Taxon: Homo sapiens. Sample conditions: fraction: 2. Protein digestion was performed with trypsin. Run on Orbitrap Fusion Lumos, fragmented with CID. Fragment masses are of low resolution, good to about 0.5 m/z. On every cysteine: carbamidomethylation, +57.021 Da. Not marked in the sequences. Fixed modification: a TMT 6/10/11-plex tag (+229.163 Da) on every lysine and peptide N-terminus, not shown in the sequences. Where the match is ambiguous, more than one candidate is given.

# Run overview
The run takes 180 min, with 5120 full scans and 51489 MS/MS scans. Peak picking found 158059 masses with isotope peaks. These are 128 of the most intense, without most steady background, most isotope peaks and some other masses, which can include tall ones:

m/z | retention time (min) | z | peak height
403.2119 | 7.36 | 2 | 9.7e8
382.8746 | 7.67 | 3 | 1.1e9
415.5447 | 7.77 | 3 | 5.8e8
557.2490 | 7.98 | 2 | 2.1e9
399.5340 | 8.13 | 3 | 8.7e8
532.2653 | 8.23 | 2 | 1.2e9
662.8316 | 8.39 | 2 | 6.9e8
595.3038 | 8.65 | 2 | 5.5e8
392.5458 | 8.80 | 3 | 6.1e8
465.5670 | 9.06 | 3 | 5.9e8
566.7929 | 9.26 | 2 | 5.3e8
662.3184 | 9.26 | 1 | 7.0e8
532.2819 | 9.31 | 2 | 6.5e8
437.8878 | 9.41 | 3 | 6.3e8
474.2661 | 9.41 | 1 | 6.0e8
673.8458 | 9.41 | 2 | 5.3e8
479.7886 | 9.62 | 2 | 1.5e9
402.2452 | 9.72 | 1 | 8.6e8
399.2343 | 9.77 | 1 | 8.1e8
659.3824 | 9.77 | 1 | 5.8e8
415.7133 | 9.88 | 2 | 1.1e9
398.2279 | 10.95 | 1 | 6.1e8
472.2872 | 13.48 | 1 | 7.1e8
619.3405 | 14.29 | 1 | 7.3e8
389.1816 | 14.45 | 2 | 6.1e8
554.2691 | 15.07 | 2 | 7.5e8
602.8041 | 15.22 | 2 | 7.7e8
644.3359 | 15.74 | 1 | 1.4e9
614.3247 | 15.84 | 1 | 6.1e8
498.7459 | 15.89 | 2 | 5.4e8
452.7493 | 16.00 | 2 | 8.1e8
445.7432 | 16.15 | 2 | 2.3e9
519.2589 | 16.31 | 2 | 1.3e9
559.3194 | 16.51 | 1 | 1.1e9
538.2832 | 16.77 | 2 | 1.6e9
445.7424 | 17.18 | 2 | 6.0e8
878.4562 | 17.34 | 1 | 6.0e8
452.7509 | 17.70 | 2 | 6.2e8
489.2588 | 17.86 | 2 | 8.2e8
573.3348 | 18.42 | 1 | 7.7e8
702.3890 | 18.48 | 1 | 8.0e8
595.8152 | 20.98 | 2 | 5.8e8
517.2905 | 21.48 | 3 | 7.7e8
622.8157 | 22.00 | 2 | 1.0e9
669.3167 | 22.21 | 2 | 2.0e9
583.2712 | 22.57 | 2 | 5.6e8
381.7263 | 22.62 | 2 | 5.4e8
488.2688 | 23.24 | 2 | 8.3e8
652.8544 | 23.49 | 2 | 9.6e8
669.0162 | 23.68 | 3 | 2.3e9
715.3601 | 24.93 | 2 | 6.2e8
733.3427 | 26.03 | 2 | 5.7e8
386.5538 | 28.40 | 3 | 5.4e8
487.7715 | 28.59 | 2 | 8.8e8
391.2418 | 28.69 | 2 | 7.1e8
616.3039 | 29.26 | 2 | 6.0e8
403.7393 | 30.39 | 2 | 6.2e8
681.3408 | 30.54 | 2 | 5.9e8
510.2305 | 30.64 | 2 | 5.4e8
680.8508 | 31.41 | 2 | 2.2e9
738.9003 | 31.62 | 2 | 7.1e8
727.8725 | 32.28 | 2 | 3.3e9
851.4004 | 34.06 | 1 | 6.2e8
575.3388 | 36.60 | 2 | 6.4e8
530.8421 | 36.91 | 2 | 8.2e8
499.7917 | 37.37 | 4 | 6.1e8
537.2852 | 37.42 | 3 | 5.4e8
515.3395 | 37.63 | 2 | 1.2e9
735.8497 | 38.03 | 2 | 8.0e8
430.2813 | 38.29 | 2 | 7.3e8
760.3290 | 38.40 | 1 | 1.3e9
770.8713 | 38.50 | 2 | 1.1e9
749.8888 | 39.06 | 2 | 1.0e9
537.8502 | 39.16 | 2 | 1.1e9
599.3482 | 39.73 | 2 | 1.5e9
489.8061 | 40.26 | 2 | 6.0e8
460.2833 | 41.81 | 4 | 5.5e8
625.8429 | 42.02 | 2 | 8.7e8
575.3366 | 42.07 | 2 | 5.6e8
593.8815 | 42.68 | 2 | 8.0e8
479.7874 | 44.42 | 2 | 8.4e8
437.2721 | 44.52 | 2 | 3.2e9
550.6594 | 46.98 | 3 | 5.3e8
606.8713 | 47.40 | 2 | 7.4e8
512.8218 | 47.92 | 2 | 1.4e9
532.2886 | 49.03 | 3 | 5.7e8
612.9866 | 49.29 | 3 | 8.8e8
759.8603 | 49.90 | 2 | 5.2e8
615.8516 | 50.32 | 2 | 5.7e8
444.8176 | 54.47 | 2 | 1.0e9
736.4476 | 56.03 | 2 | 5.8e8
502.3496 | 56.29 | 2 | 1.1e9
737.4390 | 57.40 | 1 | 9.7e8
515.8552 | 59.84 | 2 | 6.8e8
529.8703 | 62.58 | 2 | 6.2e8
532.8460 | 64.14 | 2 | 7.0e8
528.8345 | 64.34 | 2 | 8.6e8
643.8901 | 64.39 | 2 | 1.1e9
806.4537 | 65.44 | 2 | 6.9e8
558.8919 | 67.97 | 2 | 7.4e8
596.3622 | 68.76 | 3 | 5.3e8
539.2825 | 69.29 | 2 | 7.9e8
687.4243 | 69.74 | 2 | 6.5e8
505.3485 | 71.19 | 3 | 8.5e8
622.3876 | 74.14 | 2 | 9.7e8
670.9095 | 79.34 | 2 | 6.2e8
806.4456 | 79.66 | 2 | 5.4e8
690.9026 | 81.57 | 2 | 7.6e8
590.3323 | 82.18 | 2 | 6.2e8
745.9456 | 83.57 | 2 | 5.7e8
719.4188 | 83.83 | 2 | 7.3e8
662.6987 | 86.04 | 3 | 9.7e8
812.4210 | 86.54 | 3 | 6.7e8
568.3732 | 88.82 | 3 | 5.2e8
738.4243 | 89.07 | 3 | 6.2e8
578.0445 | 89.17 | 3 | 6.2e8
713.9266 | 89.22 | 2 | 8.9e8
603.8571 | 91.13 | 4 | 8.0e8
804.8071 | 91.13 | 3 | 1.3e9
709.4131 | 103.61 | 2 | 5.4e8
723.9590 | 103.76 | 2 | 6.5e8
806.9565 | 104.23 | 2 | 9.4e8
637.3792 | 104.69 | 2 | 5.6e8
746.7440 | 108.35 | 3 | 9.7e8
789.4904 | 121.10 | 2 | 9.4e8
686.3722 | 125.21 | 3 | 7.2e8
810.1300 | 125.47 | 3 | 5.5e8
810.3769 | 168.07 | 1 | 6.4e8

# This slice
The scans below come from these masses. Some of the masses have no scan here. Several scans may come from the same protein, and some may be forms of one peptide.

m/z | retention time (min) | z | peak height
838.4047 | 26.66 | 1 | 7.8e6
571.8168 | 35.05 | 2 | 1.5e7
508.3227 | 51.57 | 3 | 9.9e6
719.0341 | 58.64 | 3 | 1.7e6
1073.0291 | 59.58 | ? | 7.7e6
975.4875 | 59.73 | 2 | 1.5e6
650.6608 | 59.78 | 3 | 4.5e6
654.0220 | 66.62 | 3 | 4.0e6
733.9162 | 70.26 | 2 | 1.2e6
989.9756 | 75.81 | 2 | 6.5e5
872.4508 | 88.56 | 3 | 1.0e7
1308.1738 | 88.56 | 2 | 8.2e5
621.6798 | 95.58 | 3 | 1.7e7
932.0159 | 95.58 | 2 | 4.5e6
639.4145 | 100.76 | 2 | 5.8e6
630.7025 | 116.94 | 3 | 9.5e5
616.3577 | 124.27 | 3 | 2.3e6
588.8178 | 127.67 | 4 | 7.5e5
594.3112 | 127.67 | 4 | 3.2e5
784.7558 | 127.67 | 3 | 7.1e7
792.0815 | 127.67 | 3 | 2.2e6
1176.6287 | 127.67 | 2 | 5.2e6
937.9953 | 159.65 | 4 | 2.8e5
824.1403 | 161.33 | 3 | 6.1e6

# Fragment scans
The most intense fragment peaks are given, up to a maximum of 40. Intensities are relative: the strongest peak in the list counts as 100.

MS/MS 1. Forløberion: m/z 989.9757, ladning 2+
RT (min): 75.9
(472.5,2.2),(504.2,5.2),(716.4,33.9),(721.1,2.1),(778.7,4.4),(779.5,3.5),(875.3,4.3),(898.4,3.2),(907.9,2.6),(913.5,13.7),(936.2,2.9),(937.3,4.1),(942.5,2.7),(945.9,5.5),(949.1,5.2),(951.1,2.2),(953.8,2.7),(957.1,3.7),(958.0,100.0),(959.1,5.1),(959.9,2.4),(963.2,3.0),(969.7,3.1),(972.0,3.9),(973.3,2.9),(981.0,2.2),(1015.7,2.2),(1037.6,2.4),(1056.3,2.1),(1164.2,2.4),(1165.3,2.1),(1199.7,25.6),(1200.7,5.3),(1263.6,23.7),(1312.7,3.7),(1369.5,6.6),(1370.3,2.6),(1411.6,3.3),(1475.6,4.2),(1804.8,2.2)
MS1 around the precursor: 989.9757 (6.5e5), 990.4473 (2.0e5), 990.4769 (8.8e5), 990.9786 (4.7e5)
Peak labels: 504.2 [y4], 1037.6 [y9], 1263.6 [y11], 472.5 [b2], 716.4 [b4], 942.5 [b6], 1475.6 [b11], 1804.8 [b14], 981.0 [prec-18^2]
Candidates, best first: {"ELEDPESAM(+15.99)LDTLDR": "90%"}

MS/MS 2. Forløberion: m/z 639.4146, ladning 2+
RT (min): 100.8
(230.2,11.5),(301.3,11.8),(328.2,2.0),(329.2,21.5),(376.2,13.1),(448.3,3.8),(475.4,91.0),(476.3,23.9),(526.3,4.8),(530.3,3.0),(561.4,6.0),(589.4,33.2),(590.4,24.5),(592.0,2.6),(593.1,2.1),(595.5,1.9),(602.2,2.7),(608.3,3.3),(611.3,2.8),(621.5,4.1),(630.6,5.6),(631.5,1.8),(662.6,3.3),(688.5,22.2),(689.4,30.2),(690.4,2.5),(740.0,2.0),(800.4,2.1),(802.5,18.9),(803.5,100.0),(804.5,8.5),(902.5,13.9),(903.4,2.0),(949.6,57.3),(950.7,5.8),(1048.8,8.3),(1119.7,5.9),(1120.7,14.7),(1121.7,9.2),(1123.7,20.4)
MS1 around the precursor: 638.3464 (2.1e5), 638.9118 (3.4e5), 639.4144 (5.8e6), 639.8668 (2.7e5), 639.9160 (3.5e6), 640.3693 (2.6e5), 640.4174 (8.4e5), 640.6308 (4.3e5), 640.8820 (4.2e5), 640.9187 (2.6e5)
Peak labels: 376.2 [y1], 475.4 [y2], 590.4 [y3], 689.4 [y4], 802.5 [y5], 949.6 [y6], 329.2 [b1], 476.3 [b2], 589.4 [b3], 688.5 [b4], 803.5 [b5], 902.5 [b6], 301.3 [a1], 448.3 [a2], 561.4 [a3], 630.6 [prec-18^2], 690.4 [y4 isotope], 804.5 [b5 isotope], 903.4 [b6 isotope], 950.7 [y6 isotope]
Candidates, best first: {"VFIVDVK": "99%"}

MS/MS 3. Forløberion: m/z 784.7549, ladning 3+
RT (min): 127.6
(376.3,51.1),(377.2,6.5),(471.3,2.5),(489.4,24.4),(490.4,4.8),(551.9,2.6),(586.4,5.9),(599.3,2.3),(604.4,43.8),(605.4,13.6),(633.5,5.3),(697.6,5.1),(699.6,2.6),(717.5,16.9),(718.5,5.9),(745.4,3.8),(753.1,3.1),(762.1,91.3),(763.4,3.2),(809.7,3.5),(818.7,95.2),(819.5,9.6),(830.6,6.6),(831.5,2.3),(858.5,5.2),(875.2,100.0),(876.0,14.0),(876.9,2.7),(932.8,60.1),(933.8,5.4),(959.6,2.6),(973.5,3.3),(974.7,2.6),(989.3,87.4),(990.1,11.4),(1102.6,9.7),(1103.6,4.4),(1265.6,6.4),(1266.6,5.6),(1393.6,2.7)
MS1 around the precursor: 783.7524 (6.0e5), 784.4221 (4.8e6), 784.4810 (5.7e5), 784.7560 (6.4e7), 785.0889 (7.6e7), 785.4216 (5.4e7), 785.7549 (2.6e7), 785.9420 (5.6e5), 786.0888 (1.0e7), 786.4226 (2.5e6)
Peak labels: 376.3 [y1], 489.4 [y2], 604.4 [y3], 717.5 [y4], 830.6 [y5], 959.6 [y6], 745.4 [b4], 858.5 [b5], 973.5 [b6], 1102.6 [b7], 551.9 [b7^2], 1265.6 [b8], 633.5 [b8^2], 1393.6 [b9], 697.6 [b9^2], 762.1 [b10^2], 818.7 [b11^2], 875.2 [b12^2], 989.3 [b14^2], 586.4 [y3-18], 699.6 [y4-18], 599.3 [b3-18], 753.1 [b10-18^2], 932.8 [y13^2 or b13^2], 377.2 [y1 isotope], 490.4 [y2 isotope], 605.4 [y3 isotope], 718.5 [y4 isotope], 831.5 [y5 isotope], 1103.6 [b7 isotope], 1266.6 [b8 isotope]
Candidates, best first: {"MQQQLDEYQELLDIK": "99%"}

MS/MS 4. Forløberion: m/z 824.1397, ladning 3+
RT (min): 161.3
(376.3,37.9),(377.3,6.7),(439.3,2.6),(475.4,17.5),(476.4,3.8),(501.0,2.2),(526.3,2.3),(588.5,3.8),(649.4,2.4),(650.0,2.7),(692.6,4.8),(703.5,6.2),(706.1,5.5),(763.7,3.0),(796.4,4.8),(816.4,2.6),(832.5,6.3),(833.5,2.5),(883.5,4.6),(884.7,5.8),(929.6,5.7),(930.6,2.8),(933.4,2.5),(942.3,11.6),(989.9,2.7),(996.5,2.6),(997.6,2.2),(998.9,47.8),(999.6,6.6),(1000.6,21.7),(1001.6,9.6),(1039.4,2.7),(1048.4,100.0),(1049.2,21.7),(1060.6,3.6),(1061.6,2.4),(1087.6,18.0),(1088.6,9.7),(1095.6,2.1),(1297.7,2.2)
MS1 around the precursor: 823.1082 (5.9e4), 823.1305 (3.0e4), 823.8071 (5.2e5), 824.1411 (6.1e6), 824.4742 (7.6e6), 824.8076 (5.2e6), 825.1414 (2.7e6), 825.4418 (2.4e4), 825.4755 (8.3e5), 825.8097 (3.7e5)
Peak labels: 376.3 [y1], 475.4 [y2], 588.5 [y3], 703.5 [y4], 832.5 [y5], 1060.6 [y7], 692.6 [y10^2], 816.4 [b5], 929.6 [b6], 1000.6 [b7], 1087.6 [b8], 1297.7 [b10], 649.4 [b10^2], 706.1 [b11^2], 884.7 [b14^2], 942.3 [b15^2], 998.9 [b16^2], 1048.4 [b17^2], 377.3 [y1 isotope], 476.4 [y2 isotope], 833.5 [y5 isotope], 930.6 [b6 isotope], 1001.6 [b7 isotope], 1061.6 [y7 isotope], 1088.6 [b8 isotope]
Candidates, best first: {"SLEQELASPILDIEDLVK": "99%"}

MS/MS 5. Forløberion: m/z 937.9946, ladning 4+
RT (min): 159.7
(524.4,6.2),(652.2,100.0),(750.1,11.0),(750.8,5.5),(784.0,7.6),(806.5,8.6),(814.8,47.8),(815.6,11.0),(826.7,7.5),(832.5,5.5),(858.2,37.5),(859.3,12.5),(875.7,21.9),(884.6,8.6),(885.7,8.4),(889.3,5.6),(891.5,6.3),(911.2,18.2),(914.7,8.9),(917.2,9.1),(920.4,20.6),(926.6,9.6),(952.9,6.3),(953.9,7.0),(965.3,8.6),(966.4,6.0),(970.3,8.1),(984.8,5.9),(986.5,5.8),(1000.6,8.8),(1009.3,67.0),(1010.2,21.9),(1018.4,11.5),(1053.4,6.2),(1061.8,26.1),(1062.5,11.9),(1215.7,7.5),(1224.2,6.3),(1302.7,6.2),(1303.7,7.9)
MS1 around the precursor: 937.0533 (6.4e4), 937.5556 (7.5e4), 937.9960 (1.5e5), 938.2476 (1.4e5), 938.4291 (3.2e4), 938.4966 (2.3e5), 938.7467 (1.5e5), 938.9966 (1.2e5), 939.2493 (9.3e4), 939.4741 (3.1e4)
Peak labels: 1302.7 [y12], 652.2 [y12^2], 750.1 [y14^2], 814.8 [y15^2], 858.2 [y16^2], 914.7 [y17^2], 965.3 [y18^2], 1000.6 [y19^2], 884.6 [b6], 875.7 [b13^2], 911.2 [b14^2], 1018.4 [b16^2], 1061.8 [b17^2], 1224.2 [b20^2], 1009.3 [b16-18^2]
Candidates, best first: {"LVSELIACEQDYVATLSEPVPPPGPELTPELR": "90%"}

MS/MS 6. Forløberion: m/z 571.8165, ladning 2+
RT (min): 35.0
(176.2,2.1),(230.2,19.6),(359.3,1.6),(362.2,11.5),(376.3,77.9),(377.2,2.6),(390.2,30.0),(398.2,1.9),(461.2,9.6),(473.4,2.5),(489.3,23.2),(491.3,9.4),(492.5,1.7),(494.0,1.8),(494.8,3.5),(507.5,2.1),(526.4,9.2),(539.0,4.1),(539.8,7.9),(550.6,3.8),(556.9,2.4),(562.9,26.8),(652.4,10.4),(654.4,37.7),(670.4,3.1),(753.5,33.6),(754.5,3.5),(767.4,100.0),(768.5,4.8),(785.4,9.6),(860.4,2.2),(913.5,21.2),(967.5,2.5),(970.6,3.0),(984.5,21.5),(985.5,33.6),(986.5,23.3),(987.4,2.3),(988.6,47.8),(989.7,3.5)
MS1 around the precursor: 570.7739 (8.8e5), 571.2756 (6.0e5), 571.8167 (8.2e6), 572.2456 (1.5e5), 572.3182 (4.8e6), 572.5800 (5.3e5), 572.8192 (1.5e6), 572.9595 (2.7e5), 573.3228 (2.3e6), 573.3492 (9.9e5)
Peak labels: none
Candidates, best first: unidentified

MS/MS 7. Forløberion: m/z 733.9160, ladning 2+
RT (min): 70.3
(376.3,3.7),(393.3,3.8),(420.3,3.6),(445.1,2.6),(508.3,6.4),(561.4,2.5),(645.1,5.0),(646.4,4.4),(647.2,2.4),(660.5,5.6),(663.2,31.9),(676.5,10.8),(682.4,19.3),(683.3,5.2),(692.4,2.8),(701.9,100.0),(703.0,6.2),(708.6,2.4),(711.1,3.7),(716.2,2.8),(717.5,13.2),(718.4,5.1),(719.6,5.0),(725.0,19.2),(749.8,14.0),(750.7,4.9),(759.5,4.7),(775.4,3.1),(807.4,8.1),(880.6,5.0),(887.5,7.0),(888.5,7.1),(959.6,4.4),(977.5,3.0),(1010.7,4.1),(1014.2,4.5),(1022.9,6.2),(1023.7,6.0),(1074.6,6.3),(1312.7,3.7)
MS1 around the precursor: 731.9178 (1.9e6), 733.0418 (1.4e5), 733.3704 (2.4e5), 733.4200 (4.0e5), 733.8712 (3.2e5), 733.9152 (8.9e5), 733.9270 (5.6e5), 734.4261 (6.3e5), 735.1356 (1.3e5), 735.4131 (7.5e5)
Peak labels: 376.3 [y1], 561.4 [y3], 660.5 [y4], 775.4 [y5], 393.3 [b1], 508.3 [b2], 692.4 [b4], 807.4 [b5], 977.5 [b7], 725.0 [prec-18^2]
Candidates, best first: {"YDALDVANK": "99%"}

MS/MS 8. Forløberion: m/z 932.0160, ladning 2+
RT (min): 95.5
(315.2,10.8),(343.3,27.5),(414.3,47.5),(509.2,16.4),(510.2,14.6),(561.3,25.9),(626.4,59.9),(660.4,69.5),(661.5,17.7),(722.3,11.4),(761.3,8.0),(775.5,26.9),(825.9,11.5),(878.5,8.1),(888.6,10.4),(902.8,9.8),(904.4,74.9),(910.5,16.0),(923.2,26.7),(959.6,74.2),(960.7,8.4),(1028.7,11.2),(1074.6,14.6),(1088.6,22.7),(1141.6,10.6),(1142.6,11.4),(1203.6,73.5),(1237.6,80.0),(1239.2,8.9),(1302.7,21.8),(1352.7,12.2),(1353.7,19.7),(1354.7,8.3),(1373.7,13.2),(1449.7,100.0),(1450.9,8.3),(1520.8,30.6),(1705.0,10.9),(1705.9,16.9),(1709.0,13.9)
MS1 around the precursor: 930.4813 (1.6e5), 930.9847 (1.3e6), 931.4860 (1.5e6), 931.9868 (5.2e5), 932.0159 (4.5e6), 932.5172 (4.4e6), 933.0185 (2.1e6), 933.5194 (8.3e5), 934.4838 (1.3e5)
Against scan 7, the neutral mass is about 396.20 Da heavier. Shared peaks include scan 7's y3, y4 and y5. Shifted by that mass: scan 7's b2 to 904.4 (b6 here), b4 to 1088.6 (b8 here), b5 to 1203.6 (b9 here), b7 to 1373.7 (b11 here).
Peak labels: 561.3 [y3], 660.4 [y4], 775.5 [y5], 888.6 [y6], 959.6 [y7], 1074.6 [y8], 1237.6 [y9], 1352.7 [y10], 1449.7 [y11], 1520.8 [y12], 343.3 [b1], 414.3 [b2], 626.4 [b4], 904.4 [b6], 1088.6 [b8], 1203.6 [b9], 1302.7 [b10], 1373.7 [b11], 315.2 [a1], 923.2 [prec-18^2], 661.5 [y4 isotope], 960.7 [y7 isotope], 1450.9 [y11 isotope]
Candidates, best first: {"LAPDYDALDVANK": "99%"}

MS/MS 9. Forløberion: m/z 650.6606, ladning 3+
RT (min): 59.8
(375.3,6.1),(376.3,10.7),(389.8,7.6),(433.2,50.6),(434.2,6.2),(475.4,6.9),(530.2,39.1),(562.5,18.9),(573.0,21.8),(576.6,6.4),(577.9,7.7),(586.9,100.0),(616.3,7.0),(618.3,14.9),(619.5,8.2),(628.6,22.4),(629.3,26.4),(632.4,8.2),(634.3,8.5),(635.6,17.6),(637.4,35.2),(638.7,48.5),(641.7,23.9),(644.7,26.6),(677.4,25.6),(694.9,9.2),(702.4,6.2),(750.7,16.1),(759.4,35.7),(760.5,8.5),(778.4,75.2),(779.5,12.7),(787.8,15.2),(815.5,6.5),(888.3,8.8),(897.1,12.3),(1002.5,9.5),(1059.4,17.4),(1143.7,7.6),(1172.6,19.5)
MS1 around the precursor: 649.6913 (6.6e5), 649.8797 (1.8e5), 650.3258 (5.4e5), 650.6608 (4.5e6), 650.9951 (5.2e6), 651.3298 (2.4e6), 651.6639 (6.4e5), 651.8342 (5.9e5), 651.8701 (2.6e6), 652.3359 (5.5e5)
Peak labels: 376.3 [y1], 433.2 [y2], 562.5 [y3], 677.4 [y4], 778.4 [y5], 389.8 [y5^2], 702.4 [b4], 888.3 [b6], 1002.5 [b7], 1059.4 [b8], 530.2 [b8^2], 1172.6 [b9], 586.9 [b9^2], 637.4 [b10^2], 694.9 [b11^2], 759.4 [b12^2], 787.8 [b13^2], 577.9 [b9-18^2], 644.7 [prec-18^3], 434.2 [y2 isotope], 779.5 [y5 isotope]
Candidates, best first: {"DLDEDANGITDEGK": "99%"}

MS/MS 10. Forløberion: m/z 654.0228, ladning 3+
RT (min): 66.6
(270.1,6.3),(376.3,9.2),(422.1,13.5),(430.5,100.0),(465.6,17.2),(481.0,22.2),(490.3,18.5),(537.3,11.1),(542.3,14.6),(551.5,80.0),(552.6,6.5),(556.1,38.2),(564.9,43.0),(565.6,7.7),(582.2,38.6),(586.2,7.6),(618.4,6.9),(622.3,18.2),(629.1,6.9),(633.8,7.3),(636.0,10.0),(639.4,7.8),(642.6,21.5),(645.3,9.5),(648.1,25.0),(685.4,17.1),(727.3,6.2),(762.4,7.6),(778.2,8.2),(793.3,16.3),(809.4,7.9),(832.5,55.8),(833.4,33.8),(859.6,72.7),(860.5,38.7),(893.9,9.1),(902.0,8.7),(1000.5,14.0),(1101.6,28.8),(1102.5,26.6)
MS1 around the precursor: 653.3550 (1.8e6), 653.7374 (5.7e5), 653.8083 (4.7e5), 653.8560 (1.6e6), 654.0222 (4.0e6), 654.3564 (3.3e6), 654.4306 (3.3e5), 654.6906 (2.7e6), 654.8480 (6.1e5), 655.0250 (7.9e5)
Peak labels: 376.3 [y1], 490.3 [y2], 618.4 [y3], 762.4 [y5], 859.6 [y6], 430.5 [y6^2], 481.0 [y7^2], 564.9 [y9^2], 586.2 [b4], 685.4 [b5], 832.5 [b6], 465.6 [b7^2], 1000.5 [b8], 1101.6 [b9], 551.5 [b9^2], 542.3 [b9-18^2], 648.1 [prec-18^3], 833.4 [b6 isotope], 860.5 [y6 isotope]
Candidates, best first: {"SGPDVFPATPGSQNK": "99%"}

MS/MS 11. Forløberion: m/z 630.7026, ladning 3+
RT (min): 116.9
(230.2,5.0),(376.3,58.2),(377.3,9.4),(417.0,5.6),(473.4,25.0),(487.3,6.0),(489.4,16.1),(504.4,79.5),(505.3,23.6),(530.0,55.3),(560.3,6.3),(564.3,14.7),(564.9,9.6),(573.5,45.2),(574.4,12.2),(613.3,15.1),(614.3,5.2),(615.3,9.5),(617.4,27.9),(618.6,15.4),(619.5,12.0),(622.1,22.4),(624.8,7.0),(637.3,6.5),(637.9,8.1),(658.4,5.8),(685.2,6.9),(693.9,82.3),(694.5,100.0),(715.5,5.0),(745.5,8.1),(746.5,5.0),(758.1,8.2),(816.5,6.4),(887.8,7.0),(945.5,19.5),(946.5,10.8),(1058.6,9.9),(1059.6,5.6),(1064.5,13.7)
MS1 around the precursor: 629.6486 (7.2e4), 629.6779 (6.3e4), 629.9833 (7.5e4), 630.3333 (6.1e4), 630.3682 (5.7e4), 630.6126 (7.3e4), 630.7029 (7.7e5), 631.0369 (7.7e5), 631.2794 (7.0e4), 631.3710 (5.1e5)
Peak labels: 376.3 [y1], 504.4 [y2], 617.4 [y3], 417.0 [y5^2], 658.4 [b4], 816.5 [b6], 1058.6 [b8], 530.0 [b8^2], 637.3 [b10^2], 693.9 [b11^2], 758.1 [b12^2], 487.3 [y2-17], 473.4 [y6^2 or b7^2], 564.3 [b9-18^2 or y8-18^2], 573.5 [y8^2 or b9^2], 745.5 [y4 or b5], 945.5 [b7 or y6], 624.8 [prec-18^3], 377.3 [y1 isotope], 505.3 [y2 isotope], 1059.6 [b8 isotope]
Candidates, best first: {"IDSLSAQ(+0.98)LSQLQK": "90%"}

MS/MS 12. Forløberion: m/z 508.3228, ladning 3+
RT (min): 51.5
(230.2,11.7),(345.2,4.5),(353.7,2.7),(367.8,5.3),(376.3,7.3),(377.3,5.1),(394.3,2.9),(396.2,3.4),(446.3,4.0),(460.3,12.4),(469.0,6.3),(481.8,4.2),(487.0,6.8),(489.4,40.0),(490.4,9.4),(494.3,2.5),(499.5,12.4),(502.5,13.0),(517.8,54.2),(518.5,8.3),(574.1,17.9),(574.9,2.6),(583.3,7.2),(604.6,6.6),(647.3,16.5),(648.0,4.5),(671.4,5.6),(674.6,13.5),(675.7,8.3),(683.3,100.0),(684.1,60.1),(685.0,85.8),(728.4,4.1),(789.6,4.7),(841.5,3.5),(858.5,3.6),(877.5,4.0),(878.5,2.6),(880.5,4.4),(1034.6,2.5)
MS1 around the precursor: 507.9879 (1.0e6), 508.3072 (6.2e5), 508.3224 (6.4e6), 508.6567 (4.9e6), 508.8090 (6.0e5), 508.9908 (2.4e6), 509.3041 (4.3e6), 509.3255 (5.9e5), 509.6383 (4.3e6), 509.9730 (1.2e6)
Peak labels: 376.3 [y1], 489.4 [y2], 604.6 [y3], 789.6 [y5], 574.1 [y6^2], 367.8 [b2^2], 396.2 [b3^2], 460.3 [b4^2], 1034.6 [b5], 517.8 [b5^2], 502.5 [prec-18^3], 490.4 [y2 isotope]
Candidates, best first: {"FKGQDLK": "99%"}

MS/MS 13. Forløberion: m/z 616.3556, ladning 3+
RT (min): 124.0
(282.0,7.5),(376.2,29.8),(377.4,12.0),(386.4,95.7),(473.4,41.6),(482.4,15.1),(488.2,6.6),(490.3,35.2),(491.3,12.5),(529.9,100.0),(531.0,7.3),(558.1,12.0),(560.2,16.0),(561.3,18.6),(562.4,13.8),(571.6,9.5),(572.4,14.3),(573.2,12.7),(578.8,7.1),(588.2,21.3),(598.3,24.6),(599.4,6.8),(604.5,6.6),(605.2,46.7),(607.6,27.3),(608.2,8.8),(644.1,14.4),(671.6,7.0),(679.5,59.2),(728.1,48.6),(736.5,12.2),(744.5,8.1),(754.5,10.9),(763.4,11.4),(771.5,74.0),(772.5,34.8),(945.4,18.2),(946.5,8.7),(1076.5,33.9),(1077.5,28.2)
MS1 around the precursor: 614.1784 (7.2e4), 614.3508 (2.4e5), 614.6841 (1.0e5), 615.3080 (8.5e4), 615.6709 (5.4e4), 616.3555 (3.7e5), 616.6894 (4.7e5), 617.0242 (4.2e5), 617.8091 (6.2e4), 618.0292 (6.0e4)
Peak labels: 376.2 [y1], 490.3 [y2], 561.3 [y3], 771.5 [y5], 386.4 [y5^2], 763.4 [b4], 482.4 [b6^2], 1076.5 [b7], 644.1 [b9^2], 679.5 [b10^2], 736.5 [b11^2], 754.5 [y5-17], 945.4 [b6-18], 473.4 [b6-18^2], 529.9 [b7-18^2], 491.3 [y2 isotope], 772.5 [y5 isotope], 946.5 [b6-18 isotope], 1077.5 [b7 isotope]
Candidates, best first: {"CMELISLPLANK": "99%"}

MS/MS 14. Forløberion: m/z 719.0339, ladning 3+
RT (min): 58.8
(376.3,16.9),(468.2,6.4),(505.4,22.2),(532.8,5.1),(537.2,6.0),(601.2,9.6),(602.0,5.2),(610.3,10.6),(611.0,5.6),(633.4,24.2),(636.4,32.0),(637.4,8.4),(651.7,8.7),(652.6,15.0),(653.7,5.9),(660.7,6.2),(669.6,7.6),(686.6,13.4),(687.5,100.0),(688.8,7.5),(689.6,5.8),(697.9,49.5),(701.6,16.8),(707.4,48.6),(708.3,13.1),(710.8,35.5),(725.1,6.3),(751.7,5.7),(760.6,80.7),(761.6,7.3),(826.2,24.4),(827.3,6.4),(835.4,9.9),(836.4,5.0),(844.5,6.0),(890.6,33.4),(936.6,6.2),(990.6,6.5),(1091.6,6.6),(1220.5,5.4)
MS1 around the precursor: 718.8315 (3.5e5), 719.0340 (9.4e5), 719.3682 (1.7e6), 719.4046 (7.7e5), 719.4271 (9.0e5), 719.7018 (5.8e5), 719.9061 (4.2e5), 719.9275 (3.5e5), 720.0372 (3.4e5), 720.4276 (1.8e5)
Peak labels: 376.3 [y1], 505.4 [y2], 636.4 [y3], 707.4 [y4], 835.4 [y5], 936.6 [y6], 532.8 [y7^2], 844.5 [y12^2], 468.2 [b2], 990.6 [b6], 1091.6 [b7], 610.3 [b8^2], 660.7 [b9^2], 725.1 [b10^2], 760.6 [b11^2], 826.2 [b12^2], 890.6 [b13^2], 601.2 [b8-18^2], 637.4 [y3 isotope], 708.3 [y4 isotope], 836.4 [y5 isotope]
Candidates, best first: {"THPDFYTQTQAMEK": "99%"}

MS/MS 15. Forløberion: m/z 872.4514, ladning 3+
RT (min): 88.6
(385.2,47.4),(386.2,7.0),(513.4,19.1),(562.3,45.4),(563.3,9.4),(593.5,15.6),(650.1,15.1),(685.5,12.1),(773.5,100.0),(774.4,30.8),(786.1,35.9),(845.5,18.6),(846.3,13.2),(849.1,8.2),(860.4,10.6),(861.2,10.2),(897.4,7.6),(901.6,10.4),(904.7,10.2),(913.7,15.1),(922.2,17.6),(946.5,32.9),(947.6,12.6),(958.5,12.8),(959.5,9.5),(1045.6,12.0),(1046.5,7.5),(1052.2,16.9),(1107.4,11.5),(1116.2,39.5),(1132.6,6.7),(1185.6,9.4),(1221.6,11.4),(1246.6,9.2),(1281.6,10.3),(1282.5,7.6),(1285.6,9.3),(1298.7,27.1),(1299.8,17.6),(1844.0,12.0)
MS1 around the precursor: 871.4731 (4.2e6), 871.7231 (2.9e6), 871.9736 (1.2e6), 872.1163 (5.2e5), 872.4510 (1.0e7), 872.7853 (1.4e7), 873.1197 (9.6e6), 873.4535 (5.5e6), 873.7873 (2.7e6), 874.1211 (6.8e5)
Peak labels: 385.2 [y3], 513.4 [y4], 773.5 [y6], 901.6 [y7], 958.5 [y8], 1045.6 [y9], 1132.6 [y10], 1246.6 [y11], 562.3 [b3], 845.5 [b6], 946.5 [b7], 1185.6 [b10], 593.5 [b10^2], 1298.7 [b11], 650.1 [b11^2], 685.5 [b12^2], 786.1 [b14^2], 922.2 [b17^2], 1052.2 [b19^2], 1116.2 [b20^2], 1221.6 [b22^2], 849.1 [b16-18^2], 386.2 [y3 isotope], 563.3 [b3 isotope], 774.4 [y6 isotope], 947.6 [b7 isotope], 959.5 [y8 isotope], 1046.5 [y9 isotope], 1299.8 [b11 isotope]
Candidates, best first: {"NFAPGETPAAIANSSGQPYQPLR": "99%"}

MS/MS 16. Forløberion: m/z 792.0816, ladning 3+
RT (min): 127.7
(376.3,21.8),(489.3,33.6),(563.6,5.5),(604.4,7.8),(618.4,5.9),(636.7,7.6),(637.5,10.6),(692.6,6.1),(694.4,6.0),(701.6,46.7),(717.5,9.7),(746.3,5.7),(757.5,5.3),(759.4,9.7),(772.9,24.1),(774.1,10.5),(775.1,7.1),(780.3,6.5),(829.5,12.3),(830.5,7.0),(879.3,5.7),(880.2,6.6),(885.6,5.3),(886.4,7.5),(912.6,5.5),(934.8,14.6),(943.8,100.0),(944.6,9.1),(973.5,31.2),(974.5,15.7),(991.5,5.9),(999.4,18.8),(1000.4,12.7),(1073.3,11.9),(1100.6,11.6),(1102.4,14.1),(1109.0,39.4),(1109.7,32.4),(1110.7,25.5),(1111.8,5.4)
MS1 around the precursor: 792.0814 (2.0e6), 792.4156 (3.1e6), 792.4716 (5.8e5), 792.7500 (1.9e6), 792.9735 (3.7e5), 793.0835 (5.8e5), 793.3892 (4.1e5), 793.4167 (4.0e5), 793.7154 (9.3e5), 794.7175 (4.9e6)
Against scan 3, this peptide measures about 21.98 Da heavier. Recurring here: scan 3's b6, b7, y1, y2, y3 and y4. Moved by the same mass, divided by the ion's charge: scan 3's b10^2 to 772.9, b11^2 to 829.5.
Peak labels: 376.3 [y1], 489.3 [y2], 604.4 [y3], 717.5 [y4], 1109.7 [y7], 636.7 [y8^2], 701.6 [y9^2], 759.4 [y10^2], 879.3 [y12^2], 973.5 [b6], 1102.4 [b7], 772.9 [b10^2], 829.5 [b11^2], 943.8 [y13^2 or b13^2], 974.5 [b6 isotope], 1110.7 [y7 isotope]
Candidates, best first: {"MQQQLDEYQELLDIK + a sodium ion in place of a proton (+21.982 Da) (site open)": "90%"}

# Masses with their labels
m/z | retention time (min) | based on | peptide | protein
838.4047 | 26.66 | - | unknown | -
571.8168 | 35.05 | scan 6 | unknown | -
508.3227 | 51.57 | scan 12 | FKGQDLK | RBM26
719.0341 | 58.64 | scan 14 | THPDFYTQTQAMEK | MAST4
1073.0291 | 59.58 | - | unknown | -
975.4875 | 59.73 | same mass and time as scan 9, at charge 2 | DLDEDANGITDEGK | DNTTIP2
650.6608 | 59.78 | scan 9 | DLDEDANGITDEGK | DNTTIP2
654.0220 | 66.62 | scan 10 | SGPDVFPATPGSQNK | MAST4
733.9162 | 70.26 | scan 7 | YDALDVANK | RPL23A
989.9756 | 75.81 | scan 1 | ELEDPESAM(+15.99)LDTLDR | SPATS2
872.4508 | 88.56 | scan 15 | NFAPGETPAAIANSSGQPYQPLR | SPATS2
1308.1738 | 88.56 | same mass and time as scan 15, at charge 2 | NFAPGETPAAIANSSGQPYQPLR | SPATS2
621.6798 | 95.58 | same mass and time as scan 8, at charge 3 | LAPDYDALDVANK | RPL23A
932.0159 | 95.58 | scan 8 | LAPDYDALDVANK | RPL23A
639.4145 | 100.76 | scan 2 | VFIVDVK | RPL23A
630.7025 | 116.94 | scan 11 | IDSLSAQ(+0.98)LSQLQK | LMNA
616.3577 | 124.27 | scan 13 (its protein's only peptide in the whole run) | CMELISLPLANK | RBSN (rests on one peptide)
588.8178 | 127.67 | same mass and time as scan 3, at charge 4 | MQQQLDEYQELLDIK | LMNA
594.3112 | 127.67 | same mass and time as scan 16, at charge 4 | MQQQLDEYQELLDIK with a sodium ion in place of a proton (+21.982 Da) (unlocalised) | LMNA
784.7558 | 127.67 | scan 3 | MQQQLDEYQELLDIK | LMNA
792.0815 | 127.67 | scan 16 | MQQQLDEYQELLDIK, carrying a sodium ion in place of a proton (+21.982 Da) at an undetermined site | LMNA
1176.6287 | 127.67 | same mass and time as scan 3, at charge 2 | MQQQLDEYQELLDIK | LMNA
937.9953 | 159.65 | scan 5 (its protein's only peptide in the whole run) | LVSELIACEQDYVATLSEPVPPPGPELTPELR | ARHGEF40 (rests on one peptide)
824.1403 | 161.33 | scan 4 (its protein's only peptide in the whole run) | SLEQELASPILDIEDLVK | RTEL1 (rests on one peptide)

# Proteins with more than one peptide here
- Scans 1 and 15: 2 peptides of Spermatogenesis-associated serine-rich protein 2 (SPATS2, Q86XZ4). These scans cover residues 160-174 and 419-441 of its 545 residues.
- Scans 2, 7 and 8: 3 peptides of Large ribosomal subunit protein uL23 (RPL23A, P62750). These scans cover residues 97-103 and 140-152 of its 156 residues.
- Scans 3, 11 and 16: 2 peptides of Prelamin-A/C (LMNA, P02545). These scans cover residues 299-311 and 352-366 of its 664 residues.
- Scans 10 and 14: 2 peptides of Microtubule-associated serine/threonine-protein kinase 4 (MAST4, O15021). These scans cover residues 2021-2034 and 2245-2259 of its 2623 residues.